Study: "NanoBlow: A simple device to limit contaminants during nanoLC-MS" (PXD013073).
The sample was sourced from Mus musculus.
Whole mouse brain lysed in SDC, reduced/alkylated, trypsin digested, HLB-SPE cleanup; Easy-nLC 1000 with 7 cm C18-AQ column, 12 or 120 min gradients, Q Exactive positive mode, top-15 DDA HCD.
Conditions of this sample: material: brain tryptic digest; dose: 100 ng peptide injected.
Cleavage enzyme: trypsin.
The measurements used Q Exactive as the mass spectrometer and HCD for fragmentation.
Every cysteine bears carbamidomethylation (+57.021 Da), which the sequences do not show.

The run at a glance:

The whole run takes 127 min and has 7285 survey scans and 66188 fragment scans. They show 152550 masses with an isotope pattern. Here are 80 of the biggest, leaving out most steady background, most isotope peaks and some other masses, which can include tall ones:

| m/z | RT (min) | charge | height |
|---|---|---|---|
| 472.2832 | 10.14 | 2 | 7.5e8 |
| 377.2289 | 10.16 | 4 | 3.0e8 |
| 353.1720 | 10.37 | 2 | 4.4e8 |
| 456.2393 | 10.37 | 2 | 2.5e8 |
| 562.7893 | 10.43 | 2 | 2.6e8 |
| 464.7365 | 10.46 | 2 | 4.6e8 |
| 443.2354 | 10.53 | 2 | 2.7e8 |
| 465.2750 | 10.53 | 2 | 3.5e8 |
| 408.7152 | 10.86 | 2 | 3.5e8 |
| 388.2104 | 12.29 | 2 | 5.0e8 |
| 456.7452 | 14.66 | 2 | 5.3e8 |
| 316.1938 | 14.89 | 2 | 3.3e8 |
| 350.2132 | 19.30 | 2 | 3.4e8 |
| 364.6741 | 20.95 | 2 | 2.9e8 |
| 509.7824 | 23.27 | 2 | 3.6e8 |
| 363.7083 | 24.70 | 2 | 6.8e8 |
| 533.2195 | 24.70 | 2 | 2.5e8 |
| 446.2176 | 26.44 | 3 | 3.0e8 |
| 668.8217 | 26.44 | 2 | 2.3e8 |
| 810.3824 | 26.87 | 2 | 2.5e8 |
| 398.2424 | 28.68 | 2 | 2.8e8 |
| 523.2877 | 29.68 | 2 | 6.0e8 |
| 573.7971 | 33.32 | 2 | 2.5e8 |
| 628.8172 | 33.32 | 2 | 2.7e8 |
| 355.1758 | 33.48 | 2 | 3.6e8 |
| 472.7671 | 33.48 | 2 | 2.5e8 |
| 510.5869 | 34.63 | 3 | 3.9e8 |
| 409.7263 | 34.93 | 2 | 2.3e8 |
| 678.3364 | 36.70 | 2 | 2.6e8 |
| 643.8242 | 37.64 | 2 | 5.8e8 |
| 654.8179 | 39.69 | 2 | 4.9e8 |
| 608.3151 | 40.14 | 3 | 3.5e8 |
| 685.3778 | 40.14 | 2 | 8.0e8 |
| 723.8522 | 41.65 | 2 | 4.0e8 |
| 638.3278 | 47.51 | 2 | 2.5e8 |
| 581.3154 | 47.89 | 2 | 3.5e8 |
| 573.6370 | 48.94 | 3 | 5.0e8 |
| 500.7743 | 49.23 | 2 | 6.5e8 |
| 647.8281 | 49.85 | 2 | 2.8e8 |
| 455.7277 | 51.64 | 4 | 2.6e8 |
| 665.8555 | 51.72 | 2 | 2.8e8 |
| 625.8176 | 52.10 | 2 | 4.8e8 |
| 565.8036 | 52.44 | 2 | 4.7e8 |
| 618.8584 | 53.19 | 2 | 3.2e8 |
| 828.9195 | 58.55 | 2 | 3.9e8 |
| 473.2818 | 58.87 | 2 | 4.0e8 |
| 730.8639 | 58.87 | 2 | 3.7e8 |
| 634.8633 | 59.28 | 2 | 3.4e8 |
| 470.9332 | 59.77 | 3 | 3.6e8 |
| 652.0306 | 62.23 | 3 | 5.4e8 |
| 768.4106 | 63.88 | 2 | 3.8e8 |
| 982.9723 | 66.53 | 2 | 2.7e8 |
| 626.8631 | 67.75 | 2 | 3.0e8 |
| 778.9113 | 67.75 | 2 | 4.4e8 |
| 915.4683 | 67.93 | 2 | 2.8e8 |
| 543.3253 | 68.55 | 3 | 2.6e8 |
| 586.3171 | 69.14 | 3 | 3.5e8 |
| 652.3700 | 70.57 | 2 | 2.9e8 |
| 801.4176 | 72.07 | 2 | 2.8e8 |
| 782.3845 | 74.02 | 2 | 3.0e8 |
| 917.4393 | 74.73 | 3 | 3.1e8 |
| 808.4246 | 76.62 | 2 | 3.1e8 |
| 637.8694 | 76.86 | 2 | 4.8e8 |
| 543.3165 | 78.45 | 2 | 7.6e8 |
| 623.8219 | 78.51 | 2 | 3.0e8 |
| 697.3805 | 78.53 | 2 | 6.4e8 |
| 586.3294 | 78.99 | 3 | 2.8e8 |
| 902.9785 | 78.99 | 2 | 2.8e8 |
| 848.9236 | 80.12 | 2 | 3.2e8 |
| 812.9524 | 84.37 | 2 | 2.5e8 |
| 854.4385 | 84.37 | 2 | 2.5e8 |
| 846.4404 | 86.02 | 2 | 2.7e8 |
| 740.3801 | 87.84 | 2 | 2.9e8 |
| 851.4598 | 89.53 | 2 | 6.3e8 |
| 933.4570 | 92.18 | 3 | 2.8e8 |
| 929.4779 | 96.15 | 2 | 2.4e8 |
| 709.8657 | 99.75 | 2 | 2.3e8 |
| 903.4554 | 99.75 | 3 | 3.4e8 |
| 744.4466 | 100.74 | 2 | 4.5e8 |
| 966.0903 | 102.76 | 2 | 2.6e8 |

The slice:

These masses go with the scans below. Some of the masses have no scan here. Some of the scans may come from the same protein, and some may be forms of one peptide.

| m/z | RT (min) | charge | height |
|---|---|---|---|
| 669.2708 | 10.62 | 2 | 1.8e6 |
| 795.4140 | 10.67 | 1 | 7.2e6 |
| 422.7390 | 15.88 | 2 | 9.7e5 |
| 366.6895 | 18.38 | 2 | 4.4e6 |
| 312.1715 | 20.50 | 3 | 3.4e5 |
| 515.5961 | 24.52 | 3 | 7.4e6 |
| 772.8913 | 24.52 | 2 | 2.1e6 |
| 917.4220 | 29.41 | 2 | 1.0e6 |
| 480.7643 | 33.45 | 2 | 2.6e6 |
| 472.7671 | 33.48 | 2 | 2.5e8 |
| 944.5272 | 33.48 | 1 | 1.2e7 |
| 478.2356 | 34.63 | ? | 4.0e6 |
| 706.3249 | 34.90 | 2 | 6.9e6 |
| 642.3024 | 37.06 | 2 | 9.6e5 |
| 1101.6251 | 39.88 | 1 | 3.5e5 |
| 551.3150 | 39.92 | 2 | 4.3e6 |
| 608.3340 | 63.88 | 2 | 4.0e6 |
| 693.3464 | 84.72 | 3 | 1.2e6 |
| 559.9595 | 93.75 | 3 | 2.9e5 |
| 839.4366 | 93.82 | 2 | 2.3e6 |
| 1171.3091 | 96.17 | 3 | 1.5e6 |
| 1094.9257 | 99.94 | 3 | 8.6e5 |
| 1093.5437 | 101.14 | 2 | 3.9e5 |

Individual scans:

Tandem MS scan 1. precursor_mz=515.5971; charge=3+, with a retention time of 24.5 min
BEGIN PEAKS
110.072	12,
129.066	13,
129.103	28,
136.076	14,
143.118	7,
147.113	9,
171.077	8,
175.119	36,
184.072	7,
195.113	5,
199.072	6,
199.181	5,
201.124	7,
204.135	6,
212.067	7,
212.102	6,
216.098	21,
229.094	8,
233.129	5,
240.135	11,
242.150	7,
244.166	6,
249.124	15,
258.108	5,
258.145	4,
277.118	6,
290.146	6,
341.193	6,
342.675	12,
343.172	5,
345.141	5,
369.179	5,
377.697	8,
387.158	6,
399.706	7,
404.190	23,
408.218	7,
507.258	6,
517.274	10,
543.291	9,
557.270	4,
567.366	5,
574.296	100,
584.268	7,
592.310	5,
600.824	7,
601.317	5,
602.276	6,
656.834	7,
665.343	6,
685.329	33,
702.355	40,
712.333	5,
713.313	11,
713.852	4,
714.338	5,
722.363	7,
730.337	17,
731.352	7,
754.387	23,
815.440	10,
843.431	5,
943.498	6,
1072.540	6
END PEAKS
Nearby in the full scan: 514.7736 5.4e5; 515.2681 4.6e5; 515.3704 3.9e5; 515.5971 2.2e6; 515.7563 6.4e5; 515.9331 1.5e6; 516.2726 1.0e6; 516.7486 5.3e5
Ion assignments:
- y(1), 175.119
- y(2), 290.146
- y(3), 404.190
- y(4), 517.274
- y(5), 574.296
- y(6), 702.355
- y(7), 815.440
- y(8), 943.498
- y(9), 1072.540
- y(10)++, 600.824
- y(11)++, 665.343
- y(12)++, 722.363
- b(2), 216.098
- b(3), 345.141
- b(5), 602.276
- b(6), 730.337
- b(7), 843.431
- y(5)-NH3, 557.270
- y(6)-NH3, 685.329
- y(6)-H2O++, 342.675
- y(7)-NH3++, 399.706
- y(10)-NH3++, 592.310
- y(11)-NH3++, 656.834
- y(12)-NH3++, 713.852
- b(2)-NH3, 199.072
- b(5)-H2O, 584.268
- b(6)-H2O, 712.333
- b(6)-NH3, 713.313
- int(EK-H2O), 240.135
- int(QL), 242.150
- int(EQ), 258.108
- int(EK), 258.145
Proposed peptide: TNEKEQLQGLNDR
Certainty: 99%
Next best: none

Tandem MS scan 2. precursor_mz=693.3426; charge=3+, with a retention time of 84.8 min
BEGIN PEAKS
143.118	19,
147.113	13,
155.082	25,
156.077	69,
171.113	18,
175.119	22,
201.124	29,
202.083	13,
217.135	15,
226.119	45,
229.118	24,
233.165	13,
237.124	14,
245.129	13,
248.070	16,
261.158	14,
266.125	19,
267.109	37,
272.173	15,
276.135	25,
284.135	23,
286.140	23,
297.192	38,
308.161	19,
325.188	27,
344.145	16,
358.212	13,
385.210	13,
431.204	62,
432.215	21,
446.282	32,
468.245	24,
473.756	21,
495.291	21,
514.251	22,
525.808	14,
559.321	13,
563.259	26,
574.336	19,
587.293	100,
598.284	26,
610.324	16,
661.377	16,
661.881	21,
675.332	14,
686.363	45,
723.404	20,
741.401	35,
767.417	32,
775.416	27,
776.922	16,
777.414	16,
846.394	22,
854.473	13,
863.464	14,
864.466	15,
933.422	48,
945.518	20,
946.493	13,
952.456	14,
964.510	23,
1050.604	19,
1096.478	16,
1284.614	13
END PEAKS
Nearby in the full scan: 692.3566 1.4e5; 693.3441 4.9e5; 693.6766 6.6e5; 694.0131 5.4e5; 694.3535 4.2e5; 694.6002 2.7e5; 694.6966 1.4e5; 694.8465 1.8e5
Ion assignments:
- y(1), 156.077
- y(2), 284.135
- y(3), 431.204
- y(5), 587.293
- y(6), 686.363
- y(7), 846.394
- y(8), 933.422
- y(9), 1096.478
- b(2), 155.082
- b(3), 226.119
- b(4), 325.188
- b(6), 495.291
- b(7), 610.324
- b(8), 723.404
- y(2)-H2O, 266.125
- y(2)-NH3, 267.109
- b(10)-H2O, 863.464
- b(11)-H2O, 964.510
- a(4), 297.192
- int(AV-CO), 143.118
- int(AV), 171.113
- int(ID-CO), 201.124
- int(ID), 229.118
- int(SC), 248.070
- int(FQ), 276.135
- int(GID), 286.140
- int(VGID), 385.210
- b(10)-H2O isotope, 864.466
Proposed peptide: GPAVGIDLGTTYSCVGVFQH
Certainty: 99%
Next best: none

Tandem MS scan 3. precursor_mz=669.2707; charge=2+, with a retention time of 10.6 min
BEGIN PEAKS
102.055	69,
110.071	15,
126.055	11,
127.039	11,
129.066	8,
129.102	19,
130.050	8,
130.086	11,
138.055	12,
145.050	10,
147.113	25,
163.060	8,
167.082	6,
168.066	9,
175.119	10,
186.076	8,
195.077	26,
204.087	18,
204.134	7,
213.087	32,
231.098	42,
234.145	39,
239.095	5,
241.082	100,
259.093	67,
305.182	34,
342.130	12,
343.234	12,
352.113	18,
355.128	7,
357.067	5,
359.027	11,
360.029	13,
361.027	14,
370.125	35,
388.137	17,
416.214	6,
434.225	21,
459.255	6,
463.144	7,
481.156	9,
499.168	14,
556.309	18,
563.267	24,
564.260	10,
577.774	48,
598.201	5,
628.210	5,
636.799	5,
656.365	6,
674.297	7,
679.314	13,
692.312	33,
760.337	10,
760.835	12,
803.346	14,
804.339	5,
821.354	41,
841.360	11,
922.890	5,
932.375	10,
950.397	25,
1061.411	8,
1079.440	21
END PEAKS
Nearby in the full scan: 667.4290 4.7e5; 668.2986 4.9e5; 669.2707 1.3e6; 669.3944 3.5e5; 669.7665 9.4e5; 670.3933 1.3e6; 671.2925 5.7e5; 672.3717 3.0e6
Ion assignments:
- y(1), 147.113
- y(2), 234.145
- y(3), 305.182
- y(4), 434.225
- y(5), 563.267
- y(6), 692.312
- y(7), 821.354
- y(8), 950.397
- y(9), 1079.440
- b(2), 259.093
- b(3), 388.137
- y(1)-H2O, 129.102
- y(1)-NH3, 130.086
- y(4)-H2O, 416.214
- y(6)-H2O, 674.297
- y(7)-H2O, 803.346
- b(2)-H2O, 241.082
- b(3)-H2O, 370.125
- b(4)-H2O, 499.168
- b(5)-H2O, 628.210
- a(1), 102.055
- a(2), 231.098
Proposed peptide: EEEEEEEEASK
Certainty: 85%
Next best: EEEEEEEETGK (prob. 10%)
More than one peptide fits the precursor and some of the fragments.

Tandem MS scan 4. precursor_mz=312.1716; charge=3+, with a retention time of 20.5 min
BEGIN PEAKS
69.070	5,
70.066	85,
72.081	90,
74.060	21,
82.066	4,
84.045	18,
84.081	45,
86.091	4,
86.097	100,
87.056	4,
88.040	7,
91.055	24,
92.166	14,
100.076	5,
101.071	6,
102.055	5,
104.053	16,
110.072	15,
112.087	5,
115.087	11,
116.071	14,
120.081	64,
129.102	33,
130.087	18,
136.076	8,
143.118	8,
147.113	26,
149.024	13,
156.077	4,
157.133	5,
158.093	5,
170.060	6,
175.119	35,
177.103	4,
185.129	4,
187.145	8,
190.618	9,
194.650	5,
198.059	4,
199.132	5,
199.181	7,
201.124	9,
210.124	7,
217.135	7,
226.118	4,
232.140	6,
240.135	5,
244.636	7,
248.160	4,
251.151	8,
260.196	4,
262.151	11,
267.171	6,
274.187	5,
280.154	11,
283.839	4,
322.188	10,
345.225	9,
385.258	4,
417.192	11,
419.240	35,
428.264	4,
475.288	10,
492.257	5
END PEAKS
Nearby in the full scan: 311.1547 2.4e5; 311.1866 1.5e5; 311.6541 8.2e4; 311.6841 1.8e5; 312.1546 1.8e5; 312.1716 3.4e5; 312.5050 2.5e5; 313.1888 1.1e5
Ion assignments:
- y(1), 175.119
- y(2), 322.188
- y(3), 419.240
- y(3)++, 210.124
- b(3), 417.192
- y(1)-NH3, 158.093
- b(2)-NH3, 240.135
- b(2)-H2O++, 120.081
- imm P, 70.066
- imm V, 72.081
- imm Q-NH3, 84.045
- imm K-NH3, 84.081
- imm Q, 101.071
- imm R-NH3, 112.087
Proposed peptide: KQCVPFR
Certainty: 85%
Next best: another sequence or form (prob. 15%)

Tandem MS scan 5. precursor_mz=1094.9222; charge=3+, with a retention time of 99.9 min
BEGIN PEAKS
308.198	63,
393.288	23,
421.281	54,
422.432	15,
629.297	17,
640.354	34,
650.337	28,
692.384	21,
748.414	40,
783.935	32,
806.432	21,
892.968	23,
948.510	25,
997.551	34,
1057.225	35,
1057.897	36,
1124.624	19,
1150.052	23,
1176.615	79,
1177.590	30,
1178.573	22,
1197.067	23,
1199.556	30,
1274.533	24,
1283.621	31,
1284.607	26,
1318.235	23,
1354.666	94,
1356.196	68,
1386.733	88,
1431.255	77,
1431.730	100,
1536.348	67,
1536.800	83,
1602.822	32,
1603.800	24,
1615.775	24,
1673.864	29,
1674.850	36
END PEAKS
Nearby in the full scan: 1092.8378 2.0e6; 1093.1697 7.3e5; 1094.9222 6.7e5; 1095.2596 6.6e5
Ion assignments:
- y(10), 1176.615
- y(12), 1386.733
- y(14), 1602.822
- y(15), 1673.864
- y(26)++, 1431.255
- b(3), 308.198
- b(4), 421.281
- b(14)++, 748.414
- b(18)++, 948.510
- a(4), 393.288
Proposed peptide: LPPLPSLTSQPHQVLASEPIPFSDLQQVSR as its M+1 isotope
Certainty: 50%
Next best: another sequence or form (prob. 50%)

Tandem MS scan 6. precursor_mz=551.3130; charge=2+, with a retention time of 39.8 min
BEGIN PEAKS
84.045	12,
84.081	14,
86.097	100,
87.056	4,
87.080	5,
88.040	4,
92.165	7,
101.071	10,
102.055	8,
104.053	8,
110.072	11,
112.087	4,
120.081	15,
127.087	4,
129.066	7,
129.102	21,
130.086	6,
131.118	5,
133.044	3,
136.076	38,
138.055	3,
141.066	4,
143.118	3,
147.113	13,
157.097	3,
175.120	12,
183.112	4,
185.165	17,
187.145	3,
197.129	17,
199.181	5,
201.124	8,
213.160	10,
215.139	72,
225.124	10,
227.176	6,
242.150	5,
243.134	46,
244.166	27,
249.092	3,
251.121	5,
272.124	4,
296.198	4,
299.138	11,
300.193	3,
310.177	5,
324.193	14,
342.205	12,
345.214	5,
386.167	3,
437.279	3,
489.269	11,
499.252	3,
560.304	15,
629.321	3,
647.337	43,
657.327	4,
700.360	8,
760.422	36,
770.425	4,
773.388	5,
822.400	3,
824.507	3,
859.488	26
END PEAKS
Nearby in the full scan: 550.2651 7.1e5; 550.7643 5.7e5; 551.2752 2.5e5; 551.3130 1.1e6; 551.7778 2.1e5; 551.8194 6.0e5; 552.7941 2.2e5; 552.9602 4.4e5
Ion assignments:
- y(1), 147.113
- y(2), 244.166
- y(3), 345.214
- y(5), 489.269
- y(6), 560.304
- y(7), 647.337
- y(8), 760.422
- y(9), 859.488
- b(2), 243.134
- b(3), 342.205
- y(1)-H2O, 129.102
- y(1)-NH3, 130.086
- y(7)-H2O, 629.321
- b(2)-H2O, 225.124
- b(3)-H2O, 324.193
- b(4)-H2O, 437.279
- a(1), 102.055
- a(2), 215.139
- int(AG-CO), 101.071
- int(AG), 129.066
- int(LS-H2O), 183.112
- int(IV-CO), 185.165
- int(LS), 201.124
- int(IV), 213.160
- int(VLS), 300.193
- imm E-H2O, 84.045
- imm K-NH3, 84.081
- imm L/I, 86.097
Proposed peptide: EIVLSAGSTPK
Certainty: 99%
Next best: none

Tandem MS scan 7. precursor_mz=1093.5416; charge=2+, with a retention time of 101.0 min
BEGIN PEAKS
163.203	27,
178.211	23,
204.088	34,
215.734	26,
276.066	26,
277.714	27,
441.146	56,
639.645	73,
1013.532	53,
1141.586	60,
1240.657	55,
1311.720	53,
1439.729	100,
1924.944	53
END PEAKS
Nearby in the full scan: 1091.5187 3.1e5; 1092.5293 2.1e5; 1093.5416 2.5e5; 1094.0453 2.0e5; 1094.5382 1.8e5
Ion assignments:
- y(9), 1013.532
- y(10), 1141.586
- y(11), 1240.657
- int(DC), 276.066
Proposed peptide: SSADCLIQAVQGEGFLSLYK
Certainty: 90%
Next best: none

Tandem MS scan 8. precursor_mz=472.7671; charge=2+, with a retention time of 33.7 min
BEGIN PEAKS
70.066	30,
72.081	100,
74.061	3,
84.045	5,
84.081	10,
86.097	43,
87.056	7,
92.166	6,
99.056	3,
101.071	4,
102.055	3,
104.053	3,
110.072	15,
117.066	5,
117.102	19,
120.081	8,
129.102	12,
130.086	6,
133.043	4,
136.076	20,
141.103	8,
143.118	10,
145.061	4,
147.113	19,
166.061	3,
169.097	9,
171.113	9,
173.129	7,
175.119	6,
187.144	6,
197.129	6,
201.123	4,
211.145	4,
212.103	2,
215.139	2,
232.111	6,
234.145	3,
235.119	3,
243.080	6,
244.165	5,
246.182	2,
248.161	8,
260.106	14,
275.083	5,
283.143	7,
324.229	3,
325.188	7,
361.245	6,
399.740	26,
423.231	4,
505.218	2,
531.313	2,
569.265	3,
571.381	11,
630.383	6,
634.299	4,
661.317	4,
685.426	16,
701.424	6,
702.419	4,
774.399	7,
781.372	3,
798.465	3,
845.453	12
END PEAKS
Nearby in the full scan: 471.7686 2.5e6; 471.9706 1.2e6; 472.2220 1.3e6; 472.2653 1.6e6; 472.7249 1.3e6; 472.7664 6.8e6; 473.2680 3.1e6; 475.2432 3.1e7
Ion assignments:
- y(1), 147.113
- y(2), 248.161
- y(3), 361.245
- y(5), 571.381
- y(6), 685.426
- y(7), 845.453
- y(7)++, 423.231
- b(2), 260.106
- y(1)-H2O, 129.102
- y(1)-NH3, 130.086
- a(2), 232.111
- int(IT-CO), 187.144
- int(IT-H2O), 197.129
- int(PI), 211.145
- int(NP), 212.103
- int(IT), 215.139
- int(CN), 275.083
- int(PII), 324.229
- int(NPI), 325.188
- imm P, 70.066
- imm V, 72.081
- imm T, 74.061
- imm K-NH3, 84.081
- imm L/I, 86.097
- imm N, 87.056
- imm C(cam), 133.043
Proposed peptide: VCNPIITK
Certainty: 99%
Next best: none

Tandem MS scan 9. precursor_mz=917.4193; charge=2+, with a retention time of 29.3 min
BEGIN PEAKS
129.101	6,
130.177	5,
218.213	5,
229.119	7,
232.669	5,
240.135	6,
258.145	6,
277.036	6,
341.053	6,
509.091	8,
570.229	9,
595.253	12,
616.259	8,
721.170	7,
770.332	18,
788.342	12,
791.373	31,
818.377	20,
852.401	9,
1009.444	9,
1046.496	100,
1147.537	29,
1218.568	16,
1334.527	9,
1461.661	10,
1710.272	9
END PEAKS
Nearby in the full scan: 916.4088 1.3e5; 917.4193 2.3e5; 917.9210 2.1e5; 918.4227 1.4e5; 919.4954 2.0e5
Ion assignments:
- y(6), 595.253
- y(8), 791.373
- y(11), 1046.496
- y(12), 1147.537
- y(13), 1218.568
- y(16), 1461.661
- b(2), 229.119
- b(7), 616.259
- b(9), 788.342
- y(1)-H2O, 129.101
- b(9)-H2O, 770.332
- a(3), 258.145
Proposed peptide: VEGSN(deam)GAATPSAPVCGSGSK
Certainty: 85%
Next best: another sequence or form (prob. 15%)

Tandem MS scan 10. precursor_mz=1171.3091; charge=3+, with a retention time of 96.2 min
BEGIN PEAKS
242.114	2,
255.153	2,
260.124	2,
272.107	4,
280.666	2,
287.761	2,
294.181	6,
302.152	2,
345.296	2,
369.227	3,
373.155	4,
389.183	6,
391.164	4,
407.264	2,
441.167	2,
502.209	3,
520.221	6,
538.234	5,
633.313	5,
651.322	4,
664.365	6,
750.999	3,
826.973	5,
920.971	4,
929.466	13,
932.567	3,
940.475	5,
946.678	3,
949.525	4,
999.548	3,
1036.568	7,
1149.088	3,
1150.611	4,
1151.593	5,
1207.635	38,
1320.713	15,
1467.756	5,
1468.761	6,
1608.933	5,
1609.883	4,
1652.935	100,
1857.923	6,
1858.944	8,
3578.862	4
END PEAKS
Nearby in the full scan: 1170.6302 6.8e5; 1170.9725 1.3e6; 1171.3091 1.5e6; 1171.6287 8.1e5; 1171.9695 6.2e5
Ion assignments: -
Proposed peptide: unknown

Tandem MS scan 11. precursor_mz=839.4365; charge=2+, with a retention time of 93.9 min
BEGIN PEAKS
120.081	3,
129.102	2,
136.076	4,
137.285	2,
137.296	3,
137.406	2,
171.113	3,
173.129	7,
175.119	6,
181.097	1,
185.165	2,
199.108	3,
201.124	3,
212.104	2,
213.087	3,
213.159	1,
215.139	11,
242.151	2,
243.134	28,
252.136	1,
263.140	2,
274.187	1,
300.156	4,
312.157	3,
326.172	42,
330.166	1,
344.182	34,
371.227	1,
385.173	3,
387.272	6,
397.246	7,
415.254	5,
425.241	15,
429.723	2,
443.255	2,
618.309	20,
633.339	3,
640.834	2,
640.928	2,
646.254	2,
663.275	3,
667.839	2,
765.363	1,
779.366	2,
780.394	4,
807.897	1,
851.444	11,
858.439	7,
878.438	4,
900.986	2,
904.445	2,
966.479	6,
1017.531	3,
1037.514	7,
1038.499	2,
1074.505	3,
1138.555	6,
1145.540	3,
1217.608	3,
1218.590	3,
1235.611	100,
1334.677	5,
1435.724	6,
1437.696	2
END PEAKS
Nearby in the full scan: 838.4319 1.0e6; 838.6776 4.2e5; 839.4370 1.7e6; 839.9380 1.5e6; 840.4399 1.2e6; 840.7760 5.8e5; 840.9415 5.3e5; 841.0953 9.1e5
Ion assignments:
- y(1), 175.119
- y(2), 274.187
- y(3), 387.272
- y(5), 633.339
- y(7), 851.444
- y(8), 966.479
- y(9), 1037.514
- y(10), 1138.555
- y(11), 1235.611
- y(11)++, 618.309
- y(12), 1334.677
- y(12)++, 667.839
- y(13), 1435.724
- b(2), 243.134
- b(3), 344.182
- b(4), 443.255
- y(11)-H2O, 1217.608
- y(11)-NH3, 1218.590
- b(3)-H2O, 326.172
- b(4)-H2O, 425.241
- a(2), 215.139
- a(4), 415.254
- int(PT-CO), 171.113
- int(TV-CO), 173.129
- int(PT-H2O), 181.097
- int(LV-CO), 185.165
- int(PT), 199.108
- int(TV), 201.124
- int(LV), 213.159
- int(ETV-H2O), 312.157
- int(ETV), 330.166
- int(PTAD), 385.173
- imm F, 120.081
Proposed peptide: IETVPTADAFMDLVR
Certainty: 99%
Next best: none

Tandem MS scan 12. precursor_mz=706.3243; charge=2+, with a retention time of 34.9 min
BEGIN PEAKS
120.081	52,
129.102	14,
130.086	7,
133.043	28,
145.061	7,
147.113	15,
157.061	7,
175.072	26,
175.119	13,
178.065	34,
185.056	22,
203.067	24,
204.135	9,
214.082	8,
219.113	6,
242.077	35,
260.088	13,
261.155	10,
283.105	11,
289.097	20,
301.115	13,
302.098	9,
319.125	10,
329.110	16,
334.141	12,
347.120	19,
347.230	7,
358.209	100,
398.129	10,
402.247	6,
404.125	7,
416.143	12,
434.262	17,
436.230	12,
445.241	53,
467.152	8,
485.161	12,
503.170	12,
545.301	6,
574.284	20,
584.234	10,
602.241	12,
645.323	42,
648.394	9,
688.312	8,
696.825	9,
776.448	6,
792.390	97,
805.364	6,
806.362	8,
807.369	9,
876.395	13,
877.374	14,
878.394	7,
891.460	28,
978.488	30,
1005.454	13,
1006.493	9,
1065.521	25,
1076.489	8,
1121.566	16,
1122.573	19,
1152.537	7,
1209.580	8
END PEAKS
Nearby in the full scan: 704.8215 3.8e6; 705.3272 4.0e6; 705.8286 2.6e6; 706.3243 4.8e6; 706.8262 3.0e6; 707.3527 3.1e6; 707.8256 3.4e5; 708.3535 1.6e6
Ion assignments:
- y(1), 147.113
- y(2), 204.135
- y(3), 261.155
- y(4), 358.209
- y(5), 445.241
- y(6), 574.284
- y(7), 645.323
- y(8), 792.390
- y(9), 891.460
- y(10), 978.488
- y(11), 1065.521
- y(13), 1209.580
- b(2), 203.067
- b(3), 260.088
- b(4), 347.120
- y(1)-H2O, 129.102
- y(1)-NH3, 130.086
- b(2)-H2O, 185.056
- b(3)-H2O, 242.077
- b(4)-H2O, 329.110
- b(5)-H2O, 416.143
- b(6)-H2O, 503.170
- b(7)-H2O, 602.241
- a(2), 175.072
- a(4), 319.125
- int(SG), 145.061
- int(FA), 219.113
- imm F, 120.081
Proposed peptide: DSGSSSVFAESPGGK
Certainty: 99%
Next best: none

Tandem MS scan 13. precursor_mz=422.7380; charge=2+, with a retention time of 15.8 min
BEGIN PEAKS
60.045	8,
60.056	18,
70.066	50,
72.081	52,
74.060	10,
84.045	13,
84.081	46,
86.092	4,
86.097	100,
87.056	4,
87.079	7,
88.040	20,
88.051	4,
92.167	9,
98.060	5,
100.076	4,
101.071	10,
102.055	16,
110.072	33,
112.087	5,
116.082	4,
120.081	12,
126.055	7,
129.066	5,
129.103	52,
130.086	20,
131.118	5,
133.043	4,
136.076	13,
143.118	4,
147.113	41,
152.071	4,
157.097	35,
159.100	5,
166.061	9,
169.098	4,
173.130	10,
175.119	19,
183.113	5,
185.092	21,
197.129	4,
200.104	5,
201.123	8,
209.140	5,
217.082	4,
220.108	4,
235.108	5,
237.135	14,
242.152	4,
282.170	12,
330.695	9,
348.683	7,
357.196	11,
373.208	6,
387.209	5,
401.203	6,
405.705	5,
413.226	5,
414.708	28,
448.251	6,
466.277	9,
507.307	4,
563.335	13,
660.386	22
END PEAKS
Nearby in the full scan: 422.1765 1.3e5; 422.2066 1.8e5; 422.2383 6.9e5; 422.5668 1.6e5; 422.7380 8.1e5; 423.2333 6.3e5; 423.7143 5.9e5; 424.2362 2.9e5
Ion assignments:
- y(1), 175.119
- y(4), 466.277
- y(5), 563.335
- y(5)++, 282.170
- y(6), 660.386
- y(6)++, 330.695
- b(2), 185.092
- a(1), 60.045
- a(2), 157.097
- imm P, 70.066
- imm R-NH3, 112.087
Proposed peptide: SPPPPPPR
Certainty: 95%
Next best: none

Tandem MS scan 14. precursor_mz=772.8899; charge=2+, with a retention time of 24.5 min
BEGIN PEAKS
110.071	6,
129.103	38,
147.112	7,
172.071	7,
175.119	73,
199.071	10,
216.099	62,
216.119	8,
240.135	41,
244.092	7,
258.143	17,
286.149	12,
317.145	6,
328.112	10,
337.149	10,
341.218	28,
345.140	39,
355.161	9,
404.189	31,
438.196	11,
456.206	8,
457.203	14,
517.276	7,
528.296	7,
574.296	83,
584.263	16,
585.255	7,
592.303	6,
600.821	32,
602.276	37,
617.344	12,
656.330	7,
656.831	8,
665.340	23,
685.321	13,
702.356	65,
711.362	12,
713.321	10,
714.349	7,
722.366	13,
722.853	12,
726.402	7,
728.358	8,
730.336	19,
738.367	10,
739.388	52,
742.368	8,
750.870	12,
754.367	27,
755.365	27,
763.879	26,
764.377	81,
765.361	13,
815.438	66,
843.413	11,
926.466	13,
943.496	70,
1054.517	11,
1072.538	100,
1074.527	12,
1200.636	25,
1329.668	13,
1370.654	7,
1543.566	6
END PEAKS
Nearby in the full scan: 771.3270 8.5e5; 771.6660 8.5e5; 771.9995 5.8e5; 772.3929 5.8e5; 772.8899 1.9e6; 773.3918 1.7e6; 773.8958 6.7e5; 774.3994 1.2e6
The same neutral mass as scan 1, in a different charge state and at about the same time. Recurring here: that scan's y(5), y(6), y(7), y(8), y(9), y(10)++, y(11)++ and y(12)++.
Ion assignments:
- y(1), 175.119
- y(3), 404.189
- y(4), 517.276
- y(5), 574.296
- y(6), 702.356
- y(7), 815.438
- y(8), 943.496
- y(9), 1072.538
- y(10), 1200.636
- y(10)++, 600.821
- y(11), 1329.668
- y(11)++, 665.340
- y(12)++, 722.366
- b(2), 216.099
- b(3), 345.140
- b(5), 602.276
- b(6), 730.336
- b(7), 843.413
- b(12), 1370.654
- y(6)-NH3, 685.321
- y(8)-NH3, 926.466
- y(9)-H2O, 1054.517
- y(10)-NH3++, 592.303
- y(11)-H2O++, 656.330
- y(11)-NH3++, 656.831
- b(2)-NH3, 199.071
- b(3)-NH3, 328.112
- b(4)-NH3, 456.206
- b(5)-H2O, 584.263
- b(5)-NH3, 585.255
- a(3), 317.145
- parent-H2O++, 763.879
- parent-NH3++, 764.377
- int(EK-H2O), 240.135
- int(NE), 244.092
- int(EK), 258.143
Proposed peptide: TNEKEQLQGLNDR
Certainty: 99%
Next best: none

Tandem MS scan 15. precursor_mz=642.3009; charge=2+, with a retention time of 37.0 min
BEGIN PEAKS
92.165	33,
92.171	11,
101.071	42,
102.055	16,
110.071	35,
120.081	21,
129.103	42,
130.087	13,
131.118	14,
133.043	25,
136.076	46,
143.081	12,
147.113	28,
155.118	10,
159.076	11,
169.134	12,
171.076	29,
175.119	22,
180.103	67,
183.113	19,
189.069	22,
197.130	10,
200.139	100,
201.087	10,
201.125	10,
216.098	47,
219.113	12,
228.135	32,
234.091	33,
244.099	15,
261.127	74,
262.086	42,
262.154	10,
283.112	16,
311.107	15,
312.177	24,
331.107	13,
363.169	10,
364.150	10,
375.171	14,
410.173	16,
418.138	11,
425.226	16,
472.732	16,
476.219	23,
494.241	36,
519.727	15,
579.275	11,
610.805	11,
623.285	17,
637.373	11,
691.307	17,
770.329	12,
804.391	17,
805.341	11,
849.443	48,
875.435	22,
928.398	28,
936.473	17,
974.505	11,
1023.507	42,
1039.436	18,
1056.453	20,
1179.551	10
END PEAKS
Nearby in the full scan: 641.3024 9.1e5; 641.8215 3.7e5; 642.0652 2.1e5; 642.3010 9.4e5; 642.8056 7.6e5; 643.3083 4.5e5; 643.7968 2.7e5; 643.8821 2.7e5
Ion assignments:
- y(1), 147.113
- y(5), 770.329
- y(7), 928.398
- y(8), 1056.453
- b(2), 228.135
- y(1)-H2O, 129.103
- y(1)-NH3, 130.087
- y(4)-H2O, 623.285
- y(8)-NH3, 1039.436
- y(8)-H2O++, 519.727
- a(2), 200.139
- imm Q, 101.071
- imm E, 102.055
- imm Y, 136.076
Proposed peptide: NLQSAEEW(ox)YK
Certainty: 35%
Next best: another sequence or form (prob. 65%)

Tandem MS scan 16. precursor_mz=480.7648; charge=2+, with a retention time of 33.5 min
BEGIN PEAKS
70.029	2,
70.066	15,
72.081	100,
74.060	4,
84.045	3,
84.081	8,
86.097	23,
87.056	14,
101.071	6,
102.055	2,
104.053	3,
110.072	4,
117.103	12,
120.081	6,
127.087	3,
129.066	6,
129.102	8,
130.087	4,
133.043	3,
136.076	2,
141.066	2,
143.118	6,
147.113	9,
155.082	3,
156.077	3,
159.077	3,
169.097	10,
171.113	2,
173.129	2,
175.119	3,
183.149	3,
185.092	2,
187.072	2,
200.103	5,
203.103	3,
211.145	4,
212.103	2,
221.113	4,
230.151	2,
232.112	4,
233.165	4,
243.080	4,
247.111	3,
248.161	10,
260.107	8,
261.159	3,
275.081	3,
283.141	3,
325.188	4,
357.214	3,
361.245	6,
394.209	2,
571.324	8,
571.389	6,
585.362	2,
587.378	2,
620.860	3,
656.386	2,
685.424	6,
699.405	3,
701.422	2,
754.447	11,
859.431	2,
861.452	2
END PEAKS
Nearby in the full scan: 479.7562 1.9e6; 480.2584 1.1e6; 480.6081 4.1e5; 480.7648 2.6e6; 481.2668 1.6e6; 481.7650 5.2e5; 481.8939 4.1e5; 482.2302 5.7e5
Against scan 8, the neutral mass is about 16.00 Da heavier. The peaks in common include that scan's b(2), y(1), y(2) and y(3). Moved by the same mass: scan 8's y(5) to 587.378, y(6) to 701.422, y(7) to 861.452.
Ion assignments:
- y(1), 147.113
- y(2), 248.161
- y(3), 361.245
- y(5), 587.378
- y(6), 701.422
- y(7), 861.452
- b(2), 260.107
- y(1)-H2O, 129.102
- y(1)-NH3, 130.087
- y(2)-H2O, 230.151
- a(2), 232.112
- int(CN), 275.081
- imm P, 70.066
- imm V, 72.081
- imm T, 74.060
- imm K-NH3, 84.081
- imm L/I, 86.097
- imm N, 87.056
- imm C(cam), 133.043
Proposed peptide: VCNP(ox)IITK
Certainty: 70%
Next best: another sequence or form (prob. 30%)

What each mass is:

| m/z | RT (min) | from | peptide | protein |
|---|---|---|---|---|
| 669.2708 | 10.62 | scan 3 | EEEEEEEEASK | Ina (or a close relative) |
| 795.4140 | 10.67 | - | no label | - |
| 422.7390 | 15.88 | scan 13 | SPPPPPPR | Srcin1 (or a close relative) |
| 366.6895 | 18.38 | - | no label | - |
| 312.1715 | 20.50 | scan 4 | KQCVPFR | Rpl17 |
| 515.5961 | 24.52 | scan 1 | TNEKEQLQGLNDR | Ina |
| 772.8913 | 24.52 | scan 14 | TNEKEQLQGLNDR | Ina |
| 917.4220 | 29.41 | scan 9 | VEGSN(deam)GAATPSAPVCGSGSK | Srcin1 |
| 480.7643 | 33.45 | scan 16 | VCNP(ox)IITK (uncertain) | Hspa8, if the peptide is right |
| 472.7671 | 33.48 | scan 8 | VCNPIITK | Hspa8 |
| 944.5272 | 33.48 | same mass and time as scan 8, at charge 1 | VCNPIITK | Hspa8 |
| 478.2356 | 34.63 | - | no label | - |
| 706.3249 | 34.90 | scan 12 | DSGSSSVFAESPGGK | Srcin1 |
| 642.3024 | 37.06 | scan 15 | NLQSAEEW(ox)YK (only a guess) | Ina, if the peptide is right |
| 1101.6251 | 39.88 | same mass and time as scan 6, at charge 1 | EIVLSAGSTPK | Dync1h1 |
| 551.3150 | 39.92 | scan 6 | EIVLSAGSTPK | Dync1h1 |
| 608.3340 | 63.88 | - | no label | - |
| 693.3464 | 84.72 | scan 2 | GPAVGIDLGTTYSCVGVFQH | Hspa8 |
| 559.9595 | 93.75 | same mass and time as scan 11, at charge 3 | IETVPTADAFMDLVR | Slc1a6 |
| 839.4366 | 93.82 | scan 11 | IETVPTADAFMDLVR | Slc1a6 |
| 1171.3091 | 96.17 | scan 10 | no label | - |
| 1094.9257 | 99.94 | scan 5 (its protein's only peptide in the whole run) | LPPLPSLTSQPHQVLASEPIPFSDLQQVSR as its M+1 isotope (uncertain) | Lamtor1, if the peptide is right (rests on one peptide) |
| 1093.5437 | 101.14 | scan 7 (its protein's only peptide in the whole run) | SSADCLIQAVQGEGFLSLYK | Slc25a27 (rests on one peptide) |

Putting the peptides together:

- Scans 1, 3 and 14: 2 peptides of Alpha-internexin (Ina, P46660). These scans cover residues 92-104 and 449-459 of its 501 residues. 1 of the peptides could also come from a close relative. Scan 15 may belong here too.
- Scans 2 and 8: 2 peptides of Heat shock cognate 71 kDa protein (Hspa8, P63017). These scans cover residues 4-23 and 602-609 of its 646 residues. Scan 16 may belong here too.
- Scans 9, 12 and 13: 3 peptides of SRC kinase signaling inhibitor 1 (Srcin1, Q9QWI6). These scans cover residues 578-592, 667-686 and 1070-1077 of its 1250 residues. 1 of the peptides could also come from a close relative.